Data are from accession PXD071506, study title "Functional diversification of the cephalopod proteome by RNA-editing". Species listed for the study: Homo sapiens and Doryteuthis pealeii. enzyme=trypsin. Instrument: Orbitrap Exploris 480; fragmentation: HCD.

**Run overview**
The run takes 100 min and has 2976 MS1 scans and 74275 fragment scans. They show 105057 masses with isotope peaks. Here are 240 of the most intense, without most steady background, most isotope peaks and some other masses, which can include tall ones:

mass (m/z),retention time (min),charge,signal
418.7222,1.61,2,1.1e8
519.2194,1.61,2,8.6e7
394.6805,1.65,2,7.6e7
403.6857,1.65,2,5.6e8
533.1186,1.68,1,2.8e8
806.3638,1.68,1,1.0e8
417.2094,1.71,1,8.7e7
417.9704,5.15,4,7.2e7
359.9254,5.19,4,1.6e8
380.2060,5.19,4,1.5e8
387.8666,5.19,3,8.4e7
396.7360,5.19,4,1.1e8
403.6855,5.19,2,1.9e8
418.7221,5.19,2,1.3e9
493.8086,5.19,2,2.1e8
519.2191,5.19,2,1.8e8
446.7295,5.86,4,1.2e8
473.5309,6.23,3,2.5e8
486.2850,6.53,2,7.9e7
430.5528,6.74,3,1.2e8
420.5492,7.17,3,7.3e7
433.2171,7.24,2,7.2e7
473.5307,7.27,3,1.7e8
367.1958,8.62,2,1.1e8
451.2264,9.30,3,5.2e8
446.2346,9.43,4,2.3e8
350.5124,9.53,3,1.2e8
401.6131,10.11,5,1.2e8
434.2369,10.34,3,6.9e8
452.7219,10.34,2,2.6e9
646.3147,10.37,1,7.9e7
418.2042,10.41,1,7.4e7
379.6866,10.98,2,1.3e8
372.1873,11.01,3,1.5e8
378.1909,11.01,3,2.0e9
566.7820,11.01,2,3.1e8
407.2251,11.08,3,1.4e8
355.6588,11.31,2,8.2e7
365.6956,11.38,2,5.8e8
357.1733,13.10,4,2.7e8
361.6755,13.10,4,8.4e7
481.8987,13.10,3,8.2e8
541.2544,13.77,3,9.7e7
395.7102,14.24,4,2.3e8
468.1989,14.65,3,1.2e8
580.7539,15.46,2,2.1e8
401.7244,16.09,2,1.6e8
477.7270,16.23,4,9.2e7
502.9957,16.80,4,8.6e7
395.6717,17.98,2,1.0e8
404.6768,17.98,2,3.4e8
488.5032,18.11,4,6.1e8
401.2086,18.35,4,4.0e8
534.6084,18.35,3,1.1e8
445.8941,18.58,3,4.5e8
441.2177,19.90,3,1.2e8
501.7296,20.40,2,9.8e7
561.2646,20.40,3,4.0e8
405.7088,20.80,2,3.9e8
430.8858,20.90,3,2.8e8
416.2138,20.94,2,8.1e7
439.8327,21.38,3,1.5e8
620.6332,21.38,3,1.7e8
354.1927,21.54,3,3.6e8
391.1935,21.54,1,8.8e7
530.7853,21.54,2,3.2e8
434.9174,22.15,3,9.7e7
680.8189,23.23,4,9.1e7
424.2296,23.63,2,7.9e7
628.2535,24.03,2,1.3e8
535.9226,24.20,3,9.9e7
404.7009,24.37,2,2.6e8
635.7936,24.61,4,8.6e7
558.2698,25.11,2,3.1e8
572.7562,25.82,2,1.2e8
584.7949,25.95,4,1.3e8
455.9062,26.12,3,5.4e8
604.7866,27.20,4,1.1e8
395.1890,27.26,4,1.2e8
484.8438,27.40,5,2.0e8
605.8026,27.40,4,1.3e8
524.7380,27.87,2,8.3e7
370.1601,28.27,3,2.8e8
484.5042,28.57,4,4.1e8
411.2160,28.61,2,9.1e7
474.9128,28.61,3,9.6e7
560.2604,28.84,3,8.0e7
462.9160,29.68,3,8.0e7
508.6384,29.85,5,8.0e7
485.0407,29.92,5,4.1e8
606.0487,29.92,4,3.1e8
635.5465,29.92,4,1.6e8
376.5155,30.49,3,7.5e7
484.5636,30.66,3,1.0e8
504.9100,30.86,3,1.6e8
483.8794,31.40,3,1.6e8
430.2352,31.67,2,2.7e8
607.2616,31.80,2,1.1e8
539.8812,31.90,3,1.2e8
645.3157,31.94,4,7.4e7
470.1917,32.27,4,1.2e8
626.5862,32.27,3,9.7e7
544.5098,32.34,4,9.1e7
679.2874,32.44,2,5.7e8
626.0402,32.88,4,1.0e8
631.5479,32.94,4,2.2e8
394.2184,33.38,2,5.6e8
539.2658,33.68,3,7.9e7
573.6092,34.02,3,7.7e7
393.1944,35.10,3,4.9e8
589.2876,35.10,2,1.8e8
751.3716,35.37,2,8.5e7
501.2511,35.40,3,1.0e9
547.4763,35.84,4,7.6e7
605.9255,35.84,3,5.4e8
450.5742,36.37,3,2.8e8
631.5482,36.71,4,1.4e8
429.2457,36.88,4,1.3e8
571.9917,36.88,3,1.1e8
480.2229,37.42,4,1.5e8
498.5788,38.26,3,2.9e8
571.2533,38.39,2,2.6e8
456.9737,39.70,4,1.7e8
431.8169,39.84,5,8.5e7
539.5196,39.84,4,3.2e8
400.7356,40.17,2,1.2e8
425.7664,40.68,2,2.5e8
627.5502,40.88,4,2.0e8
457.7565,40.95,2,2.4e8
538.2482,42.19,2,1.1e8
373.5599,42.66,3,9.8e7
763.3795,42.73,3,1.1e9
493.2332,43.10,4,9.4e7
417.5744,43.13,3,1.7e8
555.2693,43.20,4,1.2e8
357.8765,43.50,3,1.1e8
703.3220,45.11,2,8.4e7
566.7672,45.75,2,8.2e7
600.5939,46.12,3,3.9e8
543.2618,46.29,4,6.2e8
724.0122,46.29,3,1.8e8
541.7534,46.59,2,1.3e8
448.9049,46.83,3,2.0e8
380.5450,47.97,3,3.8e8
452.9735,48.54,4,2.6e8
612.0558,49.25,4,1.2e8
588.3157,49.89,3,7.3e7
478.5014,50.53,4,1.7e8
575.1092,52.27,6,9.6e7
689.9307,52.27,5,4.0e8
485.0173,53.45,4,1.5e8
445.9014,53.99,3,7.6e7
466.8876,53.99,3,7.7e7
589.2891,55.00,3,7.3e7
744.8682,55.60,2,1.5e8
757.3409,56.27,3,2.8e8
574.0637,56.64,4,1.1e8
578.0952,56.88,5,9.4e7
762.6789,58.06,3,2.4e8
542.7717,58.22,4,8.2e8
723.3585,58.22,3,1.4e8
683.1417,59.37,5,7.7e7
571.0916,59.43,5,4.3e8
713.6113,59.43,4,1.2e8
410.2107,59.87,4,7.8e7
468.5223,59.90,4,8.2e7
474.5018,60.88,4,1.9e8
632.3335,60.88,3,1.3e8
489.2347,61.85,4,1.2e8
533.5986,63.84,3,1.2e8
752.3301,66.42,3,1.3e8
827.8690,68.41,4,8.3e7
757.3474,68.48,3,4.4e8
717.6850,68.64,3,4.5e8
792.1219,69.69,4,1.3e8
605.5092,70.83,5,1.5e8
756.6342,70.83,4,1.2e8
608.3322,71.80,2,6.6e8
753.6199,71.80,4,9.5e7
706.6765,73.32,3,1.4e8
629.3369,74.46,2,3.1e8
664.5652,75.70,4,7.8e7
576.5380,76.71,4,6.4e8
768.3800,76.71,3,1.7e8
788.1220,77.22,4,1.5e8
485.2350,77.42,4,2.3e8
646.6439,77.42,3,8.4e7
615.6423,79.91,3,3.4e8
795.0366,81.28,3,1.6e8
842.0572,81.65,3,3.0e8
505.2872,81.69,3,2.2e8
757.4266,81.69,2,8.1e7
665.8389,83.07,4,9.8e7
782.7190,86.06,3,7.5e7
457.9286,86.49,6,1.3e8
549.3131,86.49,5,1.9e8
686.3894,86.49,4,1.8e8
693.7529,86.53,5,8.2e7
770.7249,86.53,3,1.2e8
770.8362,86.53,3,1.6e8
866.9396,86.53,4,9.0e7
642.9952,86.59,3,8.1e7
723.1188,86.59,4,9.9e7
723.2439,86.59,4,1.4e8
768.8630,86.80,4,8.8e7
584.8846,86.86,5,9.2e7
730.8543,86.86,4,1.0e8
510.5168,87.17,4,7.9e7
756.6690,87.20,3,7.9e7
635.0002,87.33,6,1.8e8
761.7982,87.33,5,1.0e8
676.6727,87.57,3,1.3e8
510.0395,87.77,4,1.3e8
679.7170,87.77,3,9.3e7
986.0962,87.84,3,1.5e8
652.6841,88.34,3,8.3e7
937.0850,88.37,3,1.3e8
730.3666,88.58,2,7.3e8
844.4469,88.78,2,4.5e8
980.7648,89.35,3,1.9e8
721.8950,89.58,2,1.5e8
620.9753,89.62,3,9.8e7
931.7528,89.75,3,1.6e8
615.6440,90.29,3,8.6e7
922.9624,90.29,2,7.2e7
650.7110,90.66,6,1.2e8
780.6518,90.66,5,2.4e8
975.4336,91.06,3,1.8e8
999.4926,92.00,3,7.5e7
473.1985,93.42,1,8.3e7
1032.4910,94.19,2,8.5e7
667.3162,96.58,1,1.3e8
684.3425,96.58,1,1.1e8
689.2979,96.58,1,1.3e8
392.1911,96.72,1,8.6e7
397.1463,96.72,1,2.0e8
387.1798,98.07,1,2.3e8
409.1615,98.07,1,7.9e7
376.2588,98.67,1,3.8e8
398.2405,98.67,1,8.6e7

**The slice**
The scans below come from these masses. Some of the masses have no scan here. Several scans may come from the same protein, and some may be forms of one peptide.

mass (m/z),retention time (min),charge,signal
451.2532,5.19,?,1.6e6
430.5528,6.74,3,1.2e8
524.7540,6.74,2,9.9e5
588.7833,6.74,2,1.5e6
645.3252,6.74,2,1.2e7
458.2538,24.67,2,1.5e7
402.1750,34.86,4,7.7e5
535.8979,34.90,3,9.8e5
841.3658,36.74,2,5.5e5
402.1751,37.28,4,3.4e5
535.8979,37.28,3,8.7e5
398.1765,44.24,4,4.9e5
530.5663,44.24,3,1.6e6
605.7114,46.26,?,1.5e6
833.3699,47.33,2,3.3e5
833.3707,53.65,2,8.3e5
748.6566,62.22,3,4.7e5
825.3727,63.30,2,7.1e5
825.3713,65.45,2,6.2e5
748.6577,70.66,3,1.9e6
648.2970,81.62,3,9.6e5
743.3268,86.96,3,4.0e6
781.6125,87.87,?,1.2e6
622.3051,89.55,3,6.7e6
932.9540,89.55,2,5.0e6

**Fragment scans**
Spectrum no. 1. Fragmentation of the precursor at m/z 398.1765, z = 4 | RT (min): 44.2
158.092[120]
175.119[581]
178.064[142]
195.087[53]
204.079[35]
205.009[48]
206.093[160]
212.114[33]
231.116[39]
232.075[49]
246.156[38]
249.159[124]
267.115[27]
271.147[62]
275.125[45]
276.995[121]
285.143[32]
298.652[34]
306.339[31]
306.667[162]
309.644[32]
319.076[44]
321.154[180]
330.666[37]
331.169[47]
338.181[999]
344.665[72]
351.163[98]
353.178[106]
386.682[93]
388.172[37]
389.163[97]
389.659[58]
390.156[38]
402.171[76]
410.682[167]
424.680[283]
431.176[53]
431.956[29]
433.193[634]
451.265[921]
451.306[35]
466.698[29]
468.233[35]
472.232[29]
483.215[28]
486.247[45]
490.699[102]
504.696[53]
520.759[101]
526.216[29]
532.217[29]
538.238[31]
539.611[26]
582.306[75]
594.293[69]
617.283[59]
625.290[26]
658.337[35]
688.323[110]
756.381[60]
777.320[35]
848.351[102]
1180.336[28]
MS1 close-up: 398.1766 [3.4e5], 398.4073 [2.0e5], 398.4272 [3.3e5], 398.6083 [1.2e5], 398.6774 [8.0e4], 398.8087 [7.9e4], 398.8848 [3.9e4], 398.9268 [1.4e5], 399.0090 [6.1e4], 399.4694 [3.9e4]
Peak labels: 338.181 y2 | 451.265 y3 | 175.119 y1 | 424.680 b7^2+ | 321.154 y2-NH3 | 158.092 y1-NH3 | 688.323 b6 | 848.351 b7 | 582.306 y4 | 344.665 b6^2+ | 617.283 b5 | 504.696 b8^2+ | 195.087 b2 | 232.075 internal AC(cam) | 486.247 b4 | 204.079 internal AC(cam)-CO | 468.233 b4-H2O
First choice: HGKYMAC(cam)C(cam)MLYR - 0.99

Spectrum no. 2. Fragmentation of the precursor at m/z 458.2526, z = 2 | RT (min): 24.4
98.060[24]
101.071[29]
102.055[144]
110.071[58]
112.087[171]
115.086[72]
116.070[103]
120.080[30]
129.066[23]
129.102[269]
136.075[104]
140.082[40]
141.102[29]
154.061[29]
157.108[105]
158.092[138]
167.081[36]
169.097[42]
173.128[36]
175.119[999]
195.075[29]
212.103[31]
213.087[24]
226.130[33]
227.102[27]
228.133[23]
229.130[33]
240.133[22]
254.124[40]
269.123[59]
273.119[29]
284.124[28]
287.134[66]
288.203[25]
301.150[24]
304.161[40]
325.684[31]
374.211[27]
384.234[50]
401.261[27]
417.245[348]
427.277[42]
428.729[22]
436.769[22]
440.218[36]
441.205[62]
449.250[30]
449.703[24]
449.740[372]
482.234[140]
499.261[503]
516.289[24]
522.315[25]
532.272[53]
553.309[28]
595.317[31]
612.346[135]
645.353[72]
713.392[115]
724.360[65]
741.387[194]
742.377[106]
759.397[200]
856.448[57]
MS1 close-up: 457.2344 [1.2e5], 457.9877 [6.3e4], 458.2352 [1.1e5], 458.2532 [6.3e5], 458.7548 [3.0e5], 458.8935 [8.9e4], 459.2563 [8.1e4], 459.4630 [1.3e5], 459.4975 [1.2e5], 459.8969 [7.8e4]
Peak labels: 175.119 y1 | 499.261 b4 | 449.740 prec-NH3^2+ | 417.245 y3 | 759.397 y6 | 741.387 b6 | 112.087 R-NH3 immonium | 102.055 E immonium | 482.234 b4-NH3 | 158.092 y1-NH3 | 612.346 b5 | 713.392 a6 | 742.377 y6-NH3 | 157.108 y1-H2O | 645.353 y5 | 287.134 y2-NH3 | 724.360 b6-NH3 | 532.272 y4 | 384.234 b3 | 254.124 b2-NH3 | 304.161 y2 | 595.317 b5-NH3 | 449.250 prec-H2O^2+ | 228.133 internal NL
First choice: RNLDIER - 0.99

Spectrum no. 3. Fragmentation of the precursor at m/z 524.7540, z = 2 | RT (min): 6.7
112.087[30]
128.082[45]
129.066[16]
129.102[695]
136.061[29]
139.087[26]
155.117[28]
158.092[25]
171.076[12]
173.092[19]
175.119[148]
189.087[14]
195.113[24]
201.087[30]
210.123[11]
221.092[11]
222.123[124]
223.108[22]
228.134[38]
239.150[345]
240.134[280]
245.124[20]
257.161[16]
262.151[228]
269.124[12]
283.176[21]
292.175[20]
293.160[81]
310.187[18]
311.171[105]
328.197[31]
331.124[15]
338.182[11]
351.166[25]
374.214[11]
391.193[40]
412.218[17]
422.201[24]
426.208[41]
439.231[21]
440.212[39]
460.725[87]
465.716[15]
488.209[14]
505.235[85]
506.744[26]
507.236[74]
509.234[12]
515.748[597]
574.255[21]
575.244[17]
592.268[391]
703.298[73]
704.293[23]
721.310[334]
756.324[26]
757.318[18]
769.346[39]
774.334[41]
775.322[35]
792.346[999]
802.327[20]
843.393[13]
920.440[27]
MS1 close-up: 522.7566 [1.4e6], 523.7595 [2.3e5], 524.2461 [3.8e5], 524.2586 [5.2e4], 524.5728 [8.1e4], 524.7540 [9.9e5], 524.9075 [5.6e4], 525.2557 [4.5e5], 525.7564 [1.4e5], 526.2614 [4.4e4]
Peak labels: 792.346 y7 | 515.748 prec-H2O^2+ | 592.268 y5 | 239.150 b2-H2O | 721.310 y6 | 240.134 b2-NH3 | 262.151 y2 | 175.119 y1 | 311.171 b3-NH3 | 460.725 y8^2+ | 505.235 y4 | 703.298 y6-H2O | 774.334 y7-H2O | 391.193 y3 | 440.212 b4-NH3 | 769.346 b7-H2O | 775.322 y7-NH3 | 328.197 b3 | 112.087 R-NH3 immonium | 201.087 internal AE | 920.440 y8 | 158.092 y1-NH3 | 439.231 b4-H2O | 574.255 y5-H2O | 245.124 y2-NH3 | 173.092 internal AE-CO | 310.187 b3-H2O | 575.244 y5-NH3 | 257.161 b2 | 331.124 internal ESN | 488.209 y4-NH3
First choice: QKAESNESR - 0.99

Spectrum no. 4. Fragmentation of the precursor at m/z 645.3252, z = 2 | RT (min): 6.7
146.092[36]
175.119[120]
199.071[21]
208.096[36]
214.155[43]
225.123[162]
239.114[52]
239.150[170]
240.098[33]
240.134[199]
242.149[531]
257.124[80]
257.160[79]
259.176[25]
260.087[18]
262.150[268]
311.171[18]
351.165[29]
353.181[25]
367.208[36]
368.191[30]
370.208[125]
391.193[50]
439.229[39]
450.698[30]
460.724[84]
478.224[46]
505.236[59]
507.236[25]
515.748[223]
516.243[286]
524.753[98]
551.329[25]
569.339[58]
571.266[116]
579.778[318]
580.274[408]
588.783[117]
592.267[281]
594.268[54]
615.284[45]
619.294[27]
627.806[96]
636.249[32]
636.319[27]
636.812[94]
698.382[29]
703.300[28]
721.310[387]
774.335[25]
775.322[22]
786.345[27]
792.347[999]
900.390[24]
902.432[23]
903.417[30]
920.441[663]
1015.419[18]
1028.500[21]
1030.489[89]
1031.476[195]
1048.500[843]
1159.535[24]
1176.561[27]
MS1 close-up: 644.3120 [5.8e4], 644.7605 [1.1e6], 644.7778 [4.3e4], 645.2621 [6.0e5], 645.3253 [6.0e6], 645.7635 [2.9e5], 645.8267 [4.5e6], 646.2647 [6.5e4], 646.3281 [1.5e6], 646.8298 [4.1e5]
Compared with scan 3, this peptide measures about 241.14 Da heavier. The two peak together, so the shorter may have broken off the longer in the ion source. Shared peaks include that scan's y2, y3, y4, y5, y6, y7, y8 and y8^2+. Shifted by that mass: that scan's b3 to 569.339 (b5 here).
Peak labels: 792.347 y7 | 1048.500 y9 | 920.441 y8 | 242.149 b2 | 580.274 y10-NH3^2+ | 721.310 y6 | 579.778 y10-H2O^2+ | 516.243 y9-NH3^2+ | 592.267 y5 | 262.150 y2 | 515.748 y9-H2O^2+ | 1031.476 y9-NH3 | 225.123 b2-NH3 | 370.208 b3 | 175.119 y1 | 588.783 y10^2+ | 524.753 y9^2+ | 636.812 prec-NH3^2+ | 1030.489 y9-H2O | 460.724 y8^2+ | 257.124 internal QQ | 257.160 internal QK | 505.236 y4 | 569.339 b5 | 391.193 y3 | 214.155 a2 | 903.417 y8-NH3 | 698.382 b6 | 703.300 y6-H2O | 1176.561 y10 | 636.319 prec-H2O^2+ | 774.335 y7-H2O | 551.329 b5-H2O | 353.181 b3-NH3 | 1159.535 y10-NH3 | 902.432 y8-H2O | 775.322 y7-NH3 | 1028.500 b9
First choice: IQQKAESNESR - 0.99

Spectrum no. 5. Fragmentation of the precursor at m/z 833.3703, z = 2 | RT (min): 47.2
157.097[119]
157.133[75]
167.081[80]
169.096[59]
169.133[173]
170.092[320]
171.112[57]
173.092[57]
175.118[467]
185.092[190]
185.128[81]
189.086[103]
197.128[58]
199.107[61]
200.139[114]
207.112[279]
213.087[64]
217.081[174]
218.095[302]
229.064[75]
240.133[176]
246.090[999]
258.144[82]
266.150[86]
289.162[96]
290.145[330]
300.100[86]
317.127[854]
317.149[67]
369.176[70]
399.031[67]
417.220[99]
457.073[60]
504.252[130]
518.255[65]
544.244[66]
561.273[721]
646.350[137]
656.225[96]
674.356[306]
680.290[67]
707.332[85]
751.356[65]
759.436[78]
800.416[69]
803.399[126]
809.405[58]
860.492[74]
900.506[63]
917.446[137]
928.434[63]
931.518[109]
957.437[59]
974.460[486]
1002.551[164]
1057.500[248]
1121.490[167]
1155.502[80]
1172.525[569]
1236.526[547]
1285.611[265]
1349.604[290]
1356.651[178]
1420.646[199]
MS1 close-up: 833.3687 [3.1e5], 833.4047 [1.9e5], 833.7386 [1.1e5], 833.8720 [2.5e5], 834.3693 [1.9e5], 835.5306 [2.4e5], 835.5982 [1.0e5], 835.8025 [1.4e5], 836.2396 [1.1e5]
Peak labels: 246.090 b2 | 317.127 b3 | 561.273 y5 | 1172.525 y11-CH4SO | 1236.526 y11 | 974.460 y9 | 175.118 y1 | 674.356 y6 | 218.095 a2 | 1349.604 y12 | 1285.611 y12-CH4SO | 1057.500 y10-CH4SO | 1420.646 y13 | 1356.651 y13-CH4SO | 240.133 internal IGS-H2O | 1121.490 y10 | 917.446 y8 | 504.252 y4 | 803.399 y7 | 417.220 y3 | 289.162 y2 | 300.100 b3-NH3 | 258.144 internal IGS | 185.128 internal AI | 157.133 internal AI-CO | 229.064 b2-NH3 | 544.244 y5-NH3 | 957.437 y9-NH3 | 171.112 internal IG
First choice: NMAIDM(ox)GNEIGSQNR - 0.99

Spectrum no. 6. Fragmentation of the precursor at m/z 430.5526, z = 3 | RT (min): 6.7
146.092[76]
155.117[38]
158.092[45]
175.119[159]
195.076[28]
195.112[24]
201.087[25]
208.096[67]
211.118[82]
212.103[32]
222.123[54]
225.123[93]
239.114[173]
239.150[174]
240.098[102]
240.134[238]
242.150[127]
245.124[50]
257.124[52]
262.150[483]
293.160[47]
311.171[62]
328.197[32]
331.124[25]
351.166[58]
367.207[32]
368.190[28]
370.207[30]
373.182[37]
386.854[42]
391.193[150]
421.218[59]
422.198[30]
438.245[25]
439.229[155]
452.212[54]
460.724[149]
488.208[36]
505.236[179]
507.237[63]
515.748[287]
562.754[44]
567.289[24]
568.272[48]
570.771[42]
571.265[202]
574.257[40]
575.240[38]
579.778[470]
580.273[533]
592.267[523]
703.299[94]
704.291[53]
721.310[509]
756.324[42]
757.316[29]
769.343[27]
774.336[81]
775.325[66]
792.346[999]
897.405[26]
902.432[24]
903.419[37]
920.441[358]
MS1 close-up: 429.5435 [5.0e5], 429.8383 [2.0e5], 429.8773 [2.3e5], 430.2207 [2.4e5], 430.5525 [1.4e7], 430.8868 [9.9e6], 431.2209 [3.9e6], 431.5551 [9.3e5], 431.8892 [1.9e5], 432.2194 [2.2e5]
The same neutral mass as scan 4, in a different charge state and at about the same time. Recurring here: that scan's y2, y3, y4, y5, y6, y7, y8 and y8^2+.
Peak labels: 792.346 y7 | 580.273 y10-NH3^2+ | 592.267 y5 | 721.310 y6 | 262.150 y2 | 579.778 y10-H2O^2+ | 920.441 y8 | 515.748 y9-H2O^2+ | 505.236 y4 | 175.119 y1 | 391.193 y3 | 460.724 y8^2+ | 242.150 b2 | 703.299 y6-H2O | 225.123 b2-NH3 | 774.336 y7-H2O | 775.325 y7-NH3 | 452.212 y8-NH3^2+ | 257.124 internal QQ | 245.124 y2-NH3 | 158.092 y1-NH3 | 574.257 y5-H2O | 575.240 y5-NH3 | 373.182 y3-H2O | 903.419 y8-NH3 | 488.208 y4-NH3 | 328.197 internal QKA | 370.207 b3 | 201.087 internal AE | 331.124 internal ESN | 902.432 y8-H2O
First choice: IQQKAESNESR - 0.99

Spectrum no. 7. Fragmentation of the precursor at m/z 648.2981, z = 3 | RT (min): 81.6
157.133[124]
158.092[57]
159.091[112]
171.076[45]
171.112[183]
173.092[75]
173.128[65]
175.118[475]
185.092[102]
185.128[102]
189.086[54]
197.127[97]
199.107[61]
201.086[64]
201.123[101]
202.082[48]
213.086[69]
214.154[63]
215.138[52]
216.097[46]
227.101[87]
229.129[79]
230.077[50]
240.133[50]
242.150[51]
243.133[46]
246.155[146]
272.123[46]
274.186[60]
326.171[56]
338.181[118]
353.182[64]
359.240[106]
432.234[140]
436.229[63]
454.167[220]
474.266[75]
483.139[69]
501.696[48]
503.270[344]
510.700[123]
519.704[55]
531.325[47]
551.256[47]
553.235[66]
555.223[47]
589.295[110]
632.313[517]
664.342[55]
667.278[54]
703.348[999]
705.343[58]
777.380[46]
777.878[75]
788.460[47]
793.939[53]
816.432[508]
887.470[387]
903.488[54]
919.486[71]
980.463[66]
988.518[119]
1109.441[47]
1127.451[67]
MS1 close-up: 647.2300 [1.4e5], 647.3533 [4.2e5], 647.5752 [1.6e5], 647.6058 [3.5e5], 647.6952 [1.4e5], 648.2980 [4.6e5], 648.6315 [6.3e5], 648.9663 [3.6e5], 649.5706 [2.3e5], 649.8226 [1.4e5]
Peak labels: 703.348 y6 | 632.313 y5 | 816.432 y7 | 175.118 y1 | 887.470 y8 | 503.270 y4 | 171.112 b2 | 246.155 y2 | 432.234 y3 | 157.133 internal AI-CO | 988.518 y9 | 159.091 W immonium | 185.128 internal AI | 201.123 internal LS | 229.129 y2-NH3 | 173.092 internal TA | 483.139 internal C(cys)M(ox)L | 1127.451 b10 | 173.128 internal LS-CO | 201.086 internal AE | 158.092 y1-NH3 | 202.082 internal SN | 1109.441 b10-H2O | 272.123 internal AEA | 216.097 internal NT
First choice: AVC(cys)M(ox)LSNTTAIAEAWAR - 0.85; none of these - 0.15

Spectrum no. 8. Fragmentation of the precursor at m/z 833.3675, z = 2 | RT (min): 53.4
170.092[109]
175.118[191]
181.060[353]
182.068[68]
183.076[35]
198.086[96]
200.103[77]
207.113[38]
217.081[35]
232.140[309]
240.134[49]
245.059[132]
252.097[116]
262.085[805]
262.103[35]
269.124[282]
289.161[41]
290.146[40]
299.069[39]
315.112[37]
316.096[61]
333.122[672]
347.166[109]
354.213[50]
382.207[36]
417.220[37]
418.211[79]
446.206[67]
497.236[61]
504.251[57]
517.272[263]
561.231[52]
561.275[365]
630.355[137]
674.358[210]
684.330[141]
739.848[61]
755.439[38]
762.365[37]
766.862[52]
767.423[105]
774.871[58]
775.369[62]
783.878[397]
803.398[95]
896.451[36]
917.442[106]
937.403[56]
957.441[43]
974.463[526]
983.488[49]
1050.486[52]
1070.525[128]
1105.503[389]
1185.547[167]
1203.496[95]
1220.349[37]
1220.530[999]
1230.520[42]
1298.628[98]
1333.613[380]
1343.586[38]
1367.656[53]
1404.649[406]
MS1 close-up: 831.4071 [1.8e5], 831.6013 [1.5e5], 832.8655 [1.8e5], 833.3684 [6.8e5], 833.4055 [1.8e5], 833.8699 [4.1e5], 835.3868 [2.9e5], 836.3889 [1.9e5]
Same precursor as scan 5, but 6 min later. A modification may sit on another residue here, which would move the fragments between the two sites. The peaks in common include that scan's y2, y3, y4, y5, y6, y7, y8 and y9.
Peak labels: 1220.530 y11 | 262.085 b2 | 333.122 b3 | 974.463 y9 | 1404.649 y13 | 1105.503 y10 | 1333.613 y12 | 561.275 y5 | 269.124 b3-CH4SO | 674.358 y6 | 175.118 y1 | 245.059 b2-NH3 | 917.442 y8 | 198.086 b2-CH4SO | 1203.496 y11-NH3 | 803.398 y7 | 418.211 a4 | 446.206 b4 | 497.236 b5-CH4SO | 316.096 b3-NH3 | 504.251 y4 | 561.231 b5 | 957.441 y9-NH3 | 289.161 y2 | 315.112 b3-H2O | 417.220 y3 | 382.207 b4-CH4SO
First choice: NM(ox)AIDMGNEIGSQNR - 0.99

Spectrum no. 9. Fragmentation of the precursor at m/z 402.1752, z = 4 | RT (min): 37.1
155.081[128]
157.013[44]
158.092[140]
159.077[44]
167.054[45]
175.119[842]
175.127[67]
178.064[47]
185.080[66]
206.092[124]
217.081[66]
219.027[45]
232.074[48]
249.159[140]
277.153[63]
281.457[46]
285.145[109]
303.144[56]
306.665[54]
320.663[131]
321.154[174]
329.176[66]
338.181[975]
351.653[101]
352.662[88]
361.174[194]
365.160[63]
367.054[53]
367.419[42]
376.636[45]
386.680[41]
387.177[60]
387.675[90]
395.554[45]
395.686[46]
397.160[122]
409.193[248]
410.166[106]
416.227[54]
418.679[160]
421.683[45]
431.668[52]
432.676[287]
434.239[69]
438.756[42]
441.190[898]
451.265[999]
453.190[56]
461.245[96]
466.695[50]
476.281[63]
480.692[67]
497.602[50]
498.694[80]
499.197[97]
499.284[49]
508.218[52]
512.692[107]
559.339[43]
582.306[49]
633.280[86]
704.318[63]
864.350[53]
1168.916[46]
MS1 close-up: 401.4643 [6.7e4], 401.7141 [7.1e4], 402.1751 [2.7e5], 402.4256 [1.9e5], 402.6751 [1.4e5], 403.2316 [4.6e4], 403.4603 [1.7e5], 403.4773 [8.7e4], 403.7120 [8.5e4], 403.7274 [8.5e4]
Relative to scan 1, the neutral mass is about 15.99 Da heavier. Shared peaks include that scan's y1, y2, y3 and y4. Moved by the same mass, divided by the ion's charge: that scan's b5 to 633.280, b6 to 704.318, b6^2+ to 352.662, b7 to 864.350, b7^2+ to 432.676.
Peak labels: 451.265 y3 | 338.181 y2 | 175.119 y1 | 432.676 b7^2+ | 321.154 y2-NH3 | 249.159 internal LY-CO | 158.092 y1-NH3 | 512.692 b8^2+ | 352.662 b6^2+ | 633.280 b5 | 434.239 y3-NH3 | 277.153 internal LY | 704.318 b6 | 864.350 b7 | 582.306 y4 | 232.074 internal AC(cam)
First choice: HGKYM(ox)AC(cam)C(cam)MLYR - 0.98

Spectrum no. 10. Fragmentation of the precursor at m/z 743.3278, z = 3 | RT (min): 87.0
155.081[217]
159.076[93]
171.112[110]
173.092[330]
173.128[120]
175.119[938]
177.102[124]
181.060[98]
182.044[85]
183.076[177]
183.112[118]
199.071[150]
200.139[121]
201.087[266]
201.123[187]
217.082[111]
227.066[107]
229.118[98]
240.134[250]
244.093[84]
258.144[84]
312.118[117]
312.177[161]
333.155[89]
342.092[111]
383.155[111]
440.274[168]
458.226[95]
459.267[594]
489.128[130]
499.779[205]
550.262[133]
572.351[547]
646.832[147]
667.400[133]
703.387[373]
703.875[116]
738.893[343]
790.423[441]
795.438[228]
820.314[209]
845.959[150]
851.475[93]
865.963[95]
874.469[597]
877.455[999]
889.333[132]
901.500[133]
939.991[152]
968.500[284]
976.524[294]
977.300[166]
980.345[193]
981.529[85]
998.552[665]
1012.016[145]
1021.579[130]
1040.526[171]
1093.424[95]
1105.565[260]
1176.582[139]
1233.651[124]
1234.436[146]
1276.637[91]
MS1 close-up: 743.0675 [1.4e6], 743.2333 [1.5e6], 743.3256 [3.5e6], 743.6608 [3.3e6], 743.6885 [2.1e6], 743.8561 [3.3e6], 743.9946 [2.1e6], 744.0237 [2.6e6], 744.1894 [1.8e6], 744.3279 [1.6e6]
Peak labels: 877.455 y8 | 175.119 y1 | 459.267 y4 | 572.351 y5 | 790.423 y7 | 703.387 y6 | 976.524 y9 | 1105.565 y10 | 240.134 internal KE-H2O | 201.123 internal EV-CO | 977.300 b8-H2O | 1234.436 b10-H2O | 489.128 b4-H2O | 1233.651 y11 | 342.092 b3-H2O | 217.082 a2 | 171.112 internal IG | 227.066 b2-H2O | 229.118 internal EV | 258.144 internal KE | 244.093 internal EN
First choice: EDDM(ox)ENNMKEVSSMIGNLR - 0.95

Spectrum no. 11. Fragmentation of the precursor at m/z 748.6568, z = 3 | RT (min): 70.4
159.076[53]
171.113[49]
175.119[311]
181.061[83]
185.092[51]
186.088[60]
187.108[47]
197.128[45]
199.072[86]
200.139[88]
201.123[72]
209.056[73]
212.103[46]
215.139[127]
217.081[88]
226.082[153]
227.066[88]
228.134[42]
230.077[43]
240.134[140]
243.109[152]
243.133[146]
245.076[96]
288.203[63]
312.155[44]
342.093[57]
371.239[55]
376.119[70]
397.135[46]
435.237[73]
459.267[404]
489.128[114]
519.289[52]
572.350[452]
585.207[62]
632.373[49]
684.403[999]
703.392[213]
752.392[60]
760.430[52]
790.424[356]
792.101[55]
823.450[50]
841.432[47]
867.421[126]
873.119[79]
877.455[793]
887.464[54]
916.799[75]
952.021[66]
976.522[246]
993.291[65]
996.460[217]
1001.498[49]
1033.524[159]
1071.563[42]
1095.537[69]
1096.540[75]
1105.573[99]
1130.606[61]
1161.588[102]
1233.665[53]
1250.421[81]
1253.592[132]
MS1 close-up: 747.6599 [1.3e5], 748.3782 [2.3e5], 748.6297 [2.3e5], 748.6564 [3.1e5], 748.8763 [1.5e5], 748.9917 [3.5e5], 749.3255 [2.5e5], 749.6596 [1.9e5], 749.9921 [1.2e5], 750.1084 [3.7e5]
Compared with scan 10, this peptide measures about 15.99 Da heavier. Recurring here: scan 10's y4, y5, y6, y7, y8, y9, y10 and y11.
Peak labels: 877.455 y8 | 572.350 y5 | 459.267 y4 | 790.424 y7 | 175.119 y1 | 976.522 y9 | 703.392 y6 | 489.128 b4-H2O | 1105.573 y10 | 245.076 b2 | 200.139 internal NL-CO | 217.081 a2 | 227.066 b2-H2O | 1250.421 b10-H2O | 993.291 b8-H2O | 288.203 y2 | 342.093 b3-H2O | 1233.665 y11 | 171.113 internal IG | 187.108 internal VS | 228.134 internal NL
First choice: EDDM(ox)ENNM(ox)KEVSSMIGNLR - 0.99

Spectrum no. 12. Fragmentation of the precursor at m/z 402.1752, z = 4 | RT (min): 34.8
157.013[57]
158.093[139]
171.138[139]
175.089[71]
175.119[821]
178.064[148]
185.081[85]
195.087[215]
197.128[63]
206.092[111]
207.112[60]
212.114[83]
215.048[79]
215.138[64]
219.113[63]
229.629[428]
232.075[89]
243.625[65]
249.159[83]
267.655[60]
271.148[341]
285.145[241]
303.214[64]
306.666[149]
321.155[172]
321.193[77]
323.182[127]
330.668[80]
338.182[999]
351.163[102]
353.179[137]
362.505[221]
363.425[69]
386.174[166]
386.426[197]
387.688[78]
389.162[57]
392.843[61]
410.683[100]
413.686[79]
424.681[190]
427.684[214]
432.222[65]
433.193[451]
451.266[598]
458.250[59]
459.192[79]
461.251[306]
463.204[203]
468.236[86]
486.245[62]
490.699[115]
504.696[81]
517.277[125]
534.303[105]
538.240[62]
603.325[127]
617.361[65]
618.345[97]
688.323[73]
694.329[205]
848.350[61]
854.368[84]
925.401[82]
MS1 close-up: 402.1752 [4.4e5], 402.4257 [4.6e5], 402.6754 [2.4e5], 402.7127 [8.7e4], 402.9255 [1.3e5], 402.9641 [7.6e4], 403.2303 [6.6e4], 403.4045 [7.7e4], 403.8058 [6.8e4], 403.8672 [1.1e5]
Same precursor as scan 9, but 2 min earlier. A modification may sit on another residue here, which would move the fragments between the two sites. Shared peaks include scan 9's y1, y2 and y3.
Peak labels: 338.182 y2 | 175.119 y1 | 451.266 y3 | 195.087 b2 | 694.329 y5-CH4SO | 386.426 prec-CH4SO^4+ isotope | 424.681 b7^2+ | 321.155 y2-NH3 | 386.174 prec-CH4SO^4+ | 158.093 y1-NH3 | 323.182 b3 | 534.303 y4-CH4SO | 468.236 b4-H2O | 854.368 y6-CH4SO | 925.401 y7-CH4SO | 504.696 b8^2+ | 688.323 b6 | 243.625 b4^2+ | 486.245 b4 | 848.350 b7 | 458.250 a4
First choice: HGKYMAC(cam)C(cam)M(ox)LYR - 0.99

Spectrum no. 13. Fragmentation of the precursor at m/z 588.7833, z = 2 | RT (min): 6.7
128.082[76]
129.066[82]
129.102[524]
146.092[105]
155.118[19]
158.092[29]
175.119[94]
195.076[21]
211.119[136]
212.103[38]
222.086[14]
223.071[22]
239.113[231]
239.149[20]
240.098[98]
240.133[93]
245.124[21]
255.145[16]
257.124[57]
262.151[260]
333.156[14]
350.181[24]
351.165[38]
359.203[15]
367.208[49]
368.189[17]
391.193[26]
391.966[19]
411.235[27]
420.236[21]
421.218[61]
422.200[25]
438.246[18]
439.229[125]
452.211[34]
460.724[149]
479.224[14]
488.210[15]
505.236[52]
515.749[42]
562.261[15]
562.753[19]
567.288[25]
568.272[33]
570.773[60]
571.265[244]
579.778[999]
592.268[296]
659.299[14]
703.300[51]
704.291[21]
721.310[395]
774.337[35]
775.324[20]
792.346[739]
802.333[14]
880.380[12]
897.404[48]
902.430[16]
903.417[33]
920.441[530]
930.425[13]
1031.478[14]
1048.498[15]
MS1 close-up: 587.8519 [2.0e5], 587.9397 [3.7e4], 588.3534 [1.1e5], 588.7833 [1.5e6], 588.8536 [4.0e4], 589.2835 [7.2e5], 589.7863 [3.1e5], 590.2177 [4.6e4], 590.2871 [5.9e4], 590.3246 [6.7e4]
Relative to scan 4, this peptide measures about 113.08 Da lighter. The two peak together, so the shorter may have broken off the longer in the ion source. Shared peaks include that scan's y3, y4, y5, y6, y7, y8, y8^2+ and y9. Shifted by that mass: scan 4's b3 to 257.124 (b2 here).
Peak labels: 579.778 prec-H2O^2+ | 792.346 y7 | 920.441 y8 | 721.310 y6 | 592.268 y5 | 262.151 y2 | 239.113 b2-H2O | 460.724 y8^2+ | 439.229 b4-NH3 | 240.098 b2-NH3 | 175.119 y1 | 257.124 b2 | 505.236 y4 | 703.300 y6-H2O | 367.208 b3-H2O | 897.404 b8-H2O | 515.749 y9-H2O^2+ | 774.337 y7-H2O | 452.211 y8-NH3^2+ | 568.272 b5-NH3 | 903.417 y8-NH3 | 158.092 y1-NH3 | 391.193 y3 | 567.288 b5-H2O | 245.124 y2-NH3 | 775.324 y7-NH3 | 438.246 b4-H2O | 368.189 b3-NH3 | 902.430 y8-H2O | 488.210 y4-NH3 | 1048.498 y9 | 1031.478 y9-NH3
First choice: QQKAESNESR - 0.99

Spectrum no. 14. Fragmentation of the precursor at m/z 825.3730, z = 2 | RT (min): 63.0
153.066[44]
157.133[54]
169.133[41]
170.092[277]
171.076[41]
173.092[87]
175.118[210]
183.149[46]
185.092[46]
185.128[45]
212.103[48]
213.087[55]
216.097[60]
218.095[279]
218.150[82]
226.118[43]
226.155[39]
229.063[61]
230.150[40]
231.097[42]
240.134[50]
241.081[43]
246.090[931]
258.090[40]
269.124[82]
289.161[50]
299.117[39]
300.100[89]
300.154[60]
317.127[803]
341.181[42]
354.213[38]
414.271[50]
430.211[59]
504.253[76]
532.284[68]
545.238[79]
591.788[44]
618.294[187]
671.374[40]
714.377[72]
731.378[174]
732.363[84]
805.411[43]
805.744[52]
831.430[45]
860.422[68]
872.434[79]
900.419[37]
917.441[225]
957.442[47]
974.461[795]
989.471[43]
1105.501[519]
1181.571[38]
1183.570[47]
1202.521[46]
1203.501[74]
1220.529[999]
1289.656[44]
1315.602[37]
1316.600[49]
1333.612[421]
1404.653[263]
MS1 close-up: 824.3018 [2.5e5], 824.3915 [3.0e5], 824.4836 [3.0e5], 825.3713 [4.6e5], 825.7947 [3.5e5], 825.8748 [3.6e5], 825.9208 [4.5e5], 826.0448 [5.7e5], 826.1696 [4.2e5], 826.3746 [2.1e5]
Against scan 8, the neutral mass is about 15.99 Da lighter. The peaks in common include scan 8's y2, y4, y8, y9, y10, y11, y12 and y13. Shifted by that mass: scan 8's b2 to 246.090, b3 to 317.127, b4 to 430.211, b5 to 545.238.
Peak labels: 1220.529 y11 | 246.090 b2 | 317.127 b3 | 974.461 y9 | 1105.501 y10 | 1333.612 y12 | 218.095 a2 | 1404.653 y13 | 917.441 y8 | 175.118 y1 | 300.100 b3-NH3 | 545.238 b5 | 504.253 y4 | 1203.501 y11-NH3 | 229.063 b2-NH3 | 300.154 internal AID | 216.097 internal SQ | 430.211 b4 | 157.133 internal AI-CO | 289.161 y2 | 1316.600 y12-H2O isotope | 957.442 y9-NH3 | 1202.521 y11-H2O | 185.128 internal AI | 299.117 b3-H2O | 1315.602 y12-H2O | 900.419 y8-NH3
First choice: NMAIDMGNEIGSQNR - 0.99

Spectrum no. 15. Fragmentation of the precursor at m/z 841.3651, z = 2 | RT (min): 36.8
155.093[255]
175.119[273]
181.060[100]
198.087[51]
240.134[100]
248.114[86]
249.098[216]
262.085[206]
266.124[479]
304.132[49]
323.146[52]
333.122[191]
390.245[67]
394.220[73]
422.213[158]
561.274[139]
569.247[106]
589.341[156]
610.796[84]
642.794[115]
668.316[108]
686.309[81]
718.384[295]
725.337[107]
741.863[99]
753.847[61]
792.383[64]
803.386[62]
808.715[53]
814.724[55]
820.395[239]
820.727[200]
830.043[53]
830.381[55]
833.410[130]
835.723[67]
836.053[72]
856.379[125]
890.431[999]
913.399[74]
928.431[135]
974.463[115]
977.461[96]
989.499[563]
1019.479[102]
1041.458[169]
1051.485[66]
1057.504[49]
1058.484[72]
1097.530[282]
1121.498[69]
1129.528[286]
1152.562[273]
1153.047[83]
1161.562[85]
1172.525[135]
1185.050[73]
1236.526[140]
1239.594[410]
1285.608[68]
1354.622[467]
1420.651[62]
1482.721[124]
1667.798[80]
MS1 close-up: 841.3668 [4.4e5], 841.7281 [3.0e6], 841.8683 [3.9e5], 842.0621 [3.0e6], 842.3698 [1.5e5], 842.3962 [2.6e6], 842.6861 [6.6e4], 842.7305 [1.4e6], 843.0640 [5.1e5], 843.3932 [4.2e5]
Compared with scan 5, this peptide measures about 15.99 Da heavier. Recurring here: scan 5's y1, y5, y9, y10, y11 and y13. Shifted by that mass: scan 5's b2 to 262.085, b3 to 333.122.
Peak labels: 175.119 y1 | 262.085 b2 | 333.122 b3 | 1236.526 y11 | 561.274 y5 | 1172.525 y11-CH4SO | 974.463 y9 | 1121.498 y10 | 1285.608 y12-CH4SO | 1420.651 y13 | 198.087 b2-CH4SO | 1057.504 y10-CH4SO
First choice: NM(ox)AIDM(ox)GNEIGSQNR - 0.90
Apparently also in the isolation window: HQGVM(ox)VGMGQKDSYVGDEAQSKR/3 at m/z 841.73, with 266.124 b2 | 323.146 b3 | 390.245 y3 | 422.213 b4 | 569.247 b5 | 589.341 y5 | 668.316 b6 | 718.384 y6 | 725.337 b7 | 833.410 y7 | 856.379 b8 | 890.431 y8 | 913.399 b9 | 989.499 y9 | 1041.458 b10 | 1152.562 y10 | 1239.594 y11 | 1354.622 y12 | 1482.721 y13 | 1667.798 y15

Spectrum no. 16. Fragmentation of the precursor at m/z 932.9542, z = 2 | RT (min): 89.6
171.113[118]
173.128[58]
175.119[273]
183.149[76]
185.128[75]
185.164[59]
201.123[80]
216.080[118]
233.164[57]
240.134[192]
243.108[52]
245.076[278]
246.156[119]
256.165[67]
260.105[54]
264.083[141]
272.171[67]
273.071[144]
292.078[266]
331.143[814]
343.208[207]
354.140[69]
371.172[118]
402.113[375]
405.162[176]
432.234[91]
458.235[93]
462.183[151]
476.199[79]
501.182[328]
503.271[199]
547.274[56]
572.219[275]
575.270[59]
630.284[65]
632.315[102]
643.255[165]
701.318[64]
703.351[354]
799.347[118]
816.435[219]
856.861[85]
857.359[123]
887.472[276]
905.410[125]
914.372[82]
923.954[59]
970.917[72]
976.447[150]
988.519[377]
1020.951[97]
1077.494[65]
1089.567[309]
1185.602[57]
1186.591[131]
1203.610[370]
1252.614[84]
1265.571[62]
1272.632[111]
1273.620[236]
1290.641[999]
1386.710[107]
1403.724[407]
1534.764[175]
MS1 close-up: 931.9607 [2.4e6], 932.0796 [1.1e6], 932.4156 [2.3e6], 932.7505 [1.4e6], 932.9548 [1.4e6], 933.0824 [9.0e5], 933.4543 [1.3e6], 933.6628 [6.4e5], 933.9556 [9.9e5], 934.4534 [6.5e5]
Compared with scan 7, this peptide measures about 77.98 Da lighter. The peaks in common include scan 7's y2, y3, y4, y5, y6, y7, y8 and y9.
Peak labels: 1290.641 y12 | 331.143 b3 | 1403.724 y13 | 988.519 y9 | 1203.610 y11 | 703.351 y6 | 1089.567 y10 | 887.472 y8 | 175.119 y1 | 292.078 internal C(cam)M | 1273.620 y12-NH3 | 816.435 y7 | 503.271 y4 | 405.162 internal C(cam)ML | 1534.764 y14 | 462.183 b4 | 264.083 internal C(cam)M-CO | 1186.591 y11-NH3 | 246.156 y2 | 171.113 b2 | 1272.632 y12-H2O | 1386.710 y13-NH3 | 632.315 y5 | 432.234 y3 | 201.123 internal LS | 185.128 internal AI | 256.165 internal AIA | 575.270 b5 | 923.954 prec-H2O^2+ | 173.128 internal LS-CO | 1185.602 y11-H2O | 547.274 a5 | 260.105 internal VC(cam)
First choice: AVC(cam)MLSNTTAIAEAWAR - 0.99

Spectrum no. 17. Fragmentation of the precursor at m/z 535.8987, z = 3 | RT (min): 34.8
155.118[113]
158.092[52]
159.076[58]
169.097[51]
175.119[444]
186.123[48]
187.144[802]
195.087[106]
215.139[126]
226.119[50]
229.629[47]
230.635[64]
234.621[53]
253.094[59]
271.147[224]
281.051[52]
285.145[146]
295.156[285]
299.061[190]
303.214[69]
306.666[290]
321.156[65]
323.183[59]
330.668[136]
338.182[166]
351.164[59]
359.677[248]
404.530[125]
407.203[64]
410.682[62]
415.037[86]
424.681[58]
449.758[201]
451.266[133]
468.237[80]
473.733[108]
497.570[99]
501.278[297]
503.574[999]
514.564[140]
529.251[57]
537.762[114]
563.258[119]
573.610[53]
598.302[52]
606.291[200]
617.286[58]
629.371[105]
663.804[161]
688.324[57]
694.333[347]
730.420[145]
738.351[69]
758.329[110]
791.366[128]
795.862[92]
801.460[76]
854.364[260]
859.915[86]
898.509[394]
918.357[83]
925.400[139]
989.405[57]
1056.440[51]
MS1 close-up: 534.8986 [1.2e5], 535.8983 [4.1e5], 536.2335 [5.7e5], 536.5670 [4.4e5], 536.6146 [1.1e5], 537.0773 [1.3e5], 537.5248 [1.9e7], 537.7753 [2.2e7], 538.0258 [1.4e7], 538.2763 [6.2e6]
Same neutral mass as scan 9, in a different charge state, but 2 min earlier. A modification may sit on another residue here, which would move the fragments between the two sites. Recurring here: scan 9's y1, y2 and y3.
Peak labels: 175.119 y1 | 694.333 y5-CH4SO | 854.364 y6-CH4SO | 338.182 y2 | 514.564 prec-CH4SO^3+ | 925.400 y7-CH4SO | 451.266 y3 | 758.329 y5 | 195.087 b2 | 918.357 y6 | 468.237 b4-H2O | 321.156 y2-NH3 | 323.183 b3 | 617.286 b5 | 424.681 b7^2+ | 688.324 b6 | 989.405 y7 | 234.621 b4-H2O^2+ | 158.092 y1-NH3 | 598.302 y4 | 1056.440 y8-CH4SO
First choice: HGKYMAC(cam)C(cam)M(ox)LYR - 0.99

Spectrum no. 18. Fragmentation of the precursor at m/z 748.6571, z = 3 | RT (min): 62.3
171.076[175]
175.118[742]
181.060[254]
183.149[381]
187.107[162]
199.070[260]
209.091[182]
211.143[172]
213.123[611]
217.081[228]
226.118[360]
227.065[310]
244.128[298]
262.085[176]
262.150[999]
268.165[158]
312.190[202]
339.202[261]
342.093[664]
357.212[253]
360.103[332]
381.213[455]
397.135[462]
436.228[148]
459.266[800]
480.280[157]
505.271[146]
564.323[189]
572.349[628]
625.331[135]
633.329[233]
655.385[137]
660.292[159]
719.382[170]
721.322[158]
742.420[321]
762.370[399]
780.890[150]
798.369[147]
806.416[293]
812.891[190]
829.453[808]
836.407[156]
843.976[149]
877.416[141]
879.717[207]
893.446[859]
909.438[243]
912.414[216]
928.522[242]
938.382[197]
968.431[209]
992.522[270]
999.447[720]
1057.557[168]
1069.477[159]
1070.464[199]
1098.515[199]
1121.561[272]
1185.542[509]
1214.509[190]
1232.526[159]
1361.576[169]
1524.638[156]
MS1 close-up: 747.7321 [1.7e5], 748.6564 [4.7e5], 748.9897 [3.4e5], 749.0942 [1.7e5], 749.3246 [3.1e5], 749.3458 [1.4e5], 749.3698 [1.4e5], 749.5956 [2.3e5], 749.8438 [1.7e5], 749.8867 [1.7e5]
The same precursor as scan 11, but 8 min earlier. A modification may sit on another residue here, which would move the fragments between the two sites. Recurring here: scan 11's y1, y4 and y5.
Peak labels: 893.446 y8 | 829.453 y8-CH4SO | 459.266 y4 | 175.118 y1 | 342.093 b3-H2O | 572.349 y5 | 360.103 b3 | 742.420 y7-CH4SO | 227.065 b2-H2O | 806.416 y7 | 1121.561 y10 | 992.522 y9 | 339.202 internal KEV-H2O | 357.212 internal KEV | 928.522 y9-CH4SO | 217.081 a2 | 812.891 y14^2+ | 719.382 y6 | 1057.557 y10-CH4SO | 780.890 y14-CH4SO^2+ | 877.416 y15^2+ | 655.385 y6-CH4SO | 625.331 y11^2+
First choice: EDDMENNM(ox)KEVSSM(ox)IGNLR - 0.99

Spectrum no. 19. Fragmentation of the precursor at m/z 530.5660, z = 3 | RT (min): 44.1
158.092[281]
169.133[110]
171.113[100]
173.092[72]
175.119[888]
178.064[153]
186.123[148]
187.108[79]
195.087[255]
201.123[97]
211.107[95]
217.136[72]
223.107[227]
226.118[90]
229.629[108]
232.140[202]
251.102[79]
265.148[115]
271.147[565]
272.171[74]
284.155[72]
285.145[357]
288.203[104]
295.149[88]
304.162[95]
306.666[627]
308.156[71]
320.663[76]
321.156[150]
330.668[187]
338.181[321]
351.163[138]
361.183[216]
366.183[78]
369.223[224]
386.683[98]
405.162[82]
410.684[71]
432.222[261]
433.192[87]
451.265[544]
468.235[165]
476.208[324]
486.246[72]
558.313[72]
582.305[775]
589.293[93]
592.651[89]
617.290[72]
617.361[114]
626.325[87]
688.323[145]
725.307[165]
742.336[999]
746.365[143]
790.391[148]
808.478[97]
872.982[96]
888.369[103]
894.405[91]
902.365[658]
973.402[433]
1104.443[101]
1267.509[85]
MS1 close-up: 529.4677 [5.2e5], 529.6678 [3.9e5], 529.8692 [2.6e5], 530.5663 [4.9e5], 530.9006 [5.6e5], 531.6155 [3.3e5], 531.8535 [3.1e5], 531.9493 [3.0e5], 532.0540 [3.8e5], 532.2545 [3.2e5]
Same neutral mass as scan 1, in a different charge state and at about the same time. The peaks in common include scan 1's b2, b4, b5, b6, y1, y2, y3 and y4.
Peak labels: 742.336 y5 | 175.119 y1 | 582.305 y4 | 902.365 y6 | 451.265 y3 | 973.402 y7 | 338.181 y2 | 158.092 y1-NH3 | 195.087 b2 | 725.307 y5-NH3 | 468.235 b4-H2O | 321.156 y2-NH3 | 186.123 internal GK | 688.323 b6 | 1104.443 y8 | 589.293 a5 | 1267.509 y9 | 405.162 internal C(cam)ML | 617.290 b5 | 486.246 b4
First choice: HGKYMAC(cam)C(cam)MLYR - 0.99

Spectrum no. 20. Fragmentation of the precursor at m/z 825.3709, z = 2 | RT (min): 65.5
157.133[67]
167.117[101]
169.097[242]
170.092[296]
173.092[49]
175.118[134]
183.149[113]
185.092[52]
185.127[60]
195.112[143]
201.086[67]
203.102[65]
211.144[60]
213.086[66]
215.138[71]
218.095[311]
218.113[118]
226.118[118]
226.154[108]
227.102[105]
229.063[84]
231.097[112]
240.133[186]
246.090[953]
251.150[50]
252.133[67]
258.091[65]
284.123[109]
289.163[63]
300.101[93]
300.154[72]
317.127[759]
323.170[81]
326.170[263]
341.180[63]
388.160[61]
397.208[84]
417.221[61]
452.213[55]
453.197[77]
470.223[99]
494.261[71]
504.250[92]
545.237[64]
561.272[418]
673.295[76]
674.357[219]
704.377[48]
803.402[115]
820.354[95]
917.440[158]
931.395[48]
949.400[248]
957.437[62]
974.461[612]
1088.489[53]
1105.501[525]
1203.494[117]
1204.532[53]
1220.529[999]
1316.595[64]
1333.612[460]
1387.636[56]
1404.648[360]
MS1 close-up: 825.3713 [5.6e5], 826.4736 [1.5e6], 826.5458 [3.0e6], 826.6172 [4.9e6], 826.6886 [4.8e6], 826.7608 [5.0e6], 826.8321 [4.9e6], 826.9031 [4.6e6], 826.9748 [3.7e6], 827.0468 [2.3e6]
Same precursor as scan 14, but 3 min later. Shared peaks include scan 14's y2, y4, y8, y9, y10, y11, y12 and y13.
Peak labels: 1220.529 y11 | 246.090 b2 | 317.127 b3 | 974.461 y9 | 1105.501 y10 | 1333.612 y12 | 561.272 y5 | 1404.648 y13 | 218.095 a2 | 674.357 y6 | 917.440 y8 | 175.118 y1 | 1203.494 y11-NH3 | 803.402 y7 | 300.101 b3-NH3 | 504.250 y4 | 229.063 b2-NH3 | 300.154 internal AID | 157.133 internal AI-CO | 545.237 b5 | 1316.595 y12-NH3 | 289.163 y2 | 957.437 y9-NH3 | 417.221 y3 | 185.127 internal AI
First choice: NMAIDMGNEIGSQNR - 0.99

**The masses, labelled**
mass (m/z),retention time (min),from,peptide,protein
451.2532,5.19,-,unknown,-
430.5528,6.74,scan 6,IQQKAESNESR,Synaptosomal-associated protein (Q8T3S4)
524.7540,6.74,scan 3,QKAESNESR,Synaptosomal-associated protein (Q8T3S4)
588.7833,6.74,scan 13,QQKAESNESR,Synaptosomal-associated protein (Q8T3S4)
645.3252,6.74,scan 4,IQQKAESNESR,Synaptosomal-associated protein (Q8T3S4)
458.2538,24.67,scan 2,RNLDIER,TUBA3C (or a close relative)
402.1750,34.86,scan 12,HGKYMAC(cam)C(cam)M(ox)LYR,TUBA3C (or a close relative)
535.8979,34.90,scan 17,HGKYMAC(cam)C(cam)M(ox)LYR,TUBA3C (or a close relative)
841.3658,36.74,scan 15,NM(ox)AIDM(ox)GNEIGSQNR,Synaptosomal-associated protein (Q8T3S4)
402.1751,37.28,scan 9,HGKYM(ox)AC(cam)C(cam)MLYR,TUBA3C (or a close relative)
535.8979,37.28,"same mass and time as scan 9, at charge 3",HGKYM(ox)AC(cam)C(cam)MLYR,TUBA3C (or a close relative)
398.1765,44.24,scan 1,HGKYMAC(cam)C(cam)MLYR,TUBA3C (or a close relative)
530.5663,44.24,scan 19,HGKYMAC(cam)C(cam)MLYR,TUBA3C (or a close relative)
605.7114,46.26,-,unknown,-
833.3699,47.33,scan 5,NMAIDM(ox)GNEIGSQNR,Synaptosomal-associated protein (Q8T3S4)
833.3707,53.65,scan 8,NM(ox)AIDMGNEIGSQNR,Synaptosomal-associated protein (Q8T3S4)
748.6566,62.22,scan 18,EDDMENNM(ox)KEVSSM(ox)IGNLR,Synaptosomal-associated protein (Q8T3S4)
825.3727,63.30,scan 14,NMAIDMGNEIGSQNR,Synaptosomal-associated protein (Q8T3S4)
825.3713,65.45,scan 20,NMAIDMGNEIGSQNR,Synaptosomal-associated protein (Q8T3S4)
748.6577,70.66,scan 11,EDDM(ox)ENNM(ox)KEVSSMIGNLR,Synaptosomal-associated protein (Q8T3S4)
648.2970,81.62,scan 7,AVC(cys)M(ox)LSNTTAIAEAWAR,TUBA3C (or a close relative)
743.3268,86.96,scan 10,EDDM(ox)ENNMKEVSSMIGNLR,Synaptosomal-associated protein (Q8T3S4)
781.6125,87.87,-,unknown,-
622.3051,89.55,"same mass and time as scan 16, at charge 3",AVC(cam)MLSNTTAIAEAWAR,TUBA3C (or a close relative)
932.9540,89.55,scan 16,AVC(cam)MLSNTTAIAEAWAR,TUBA3C (or a close relative)

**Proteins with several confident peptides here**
- Scans 1, 2, 7, 9, 12, 16, 17 and 19: 3 peptides of Tubulin alpha-3C chain (TUBA3C, P0DPH7, Homo sapiens). These scans cover residues 215-221, 309-320 and 374-390 of its 450 residues. Each could also come from a close relative.
- Scans 3, 4, 5, 6, 8, 10, 11, 13, 14, 15, 18 and 20: 5 peptides of Synaptosomal-associated protein (Q8T3S4, Doryteuthis pealeii). These scans cover residues 150-183 and 188-198 of its 212 residues.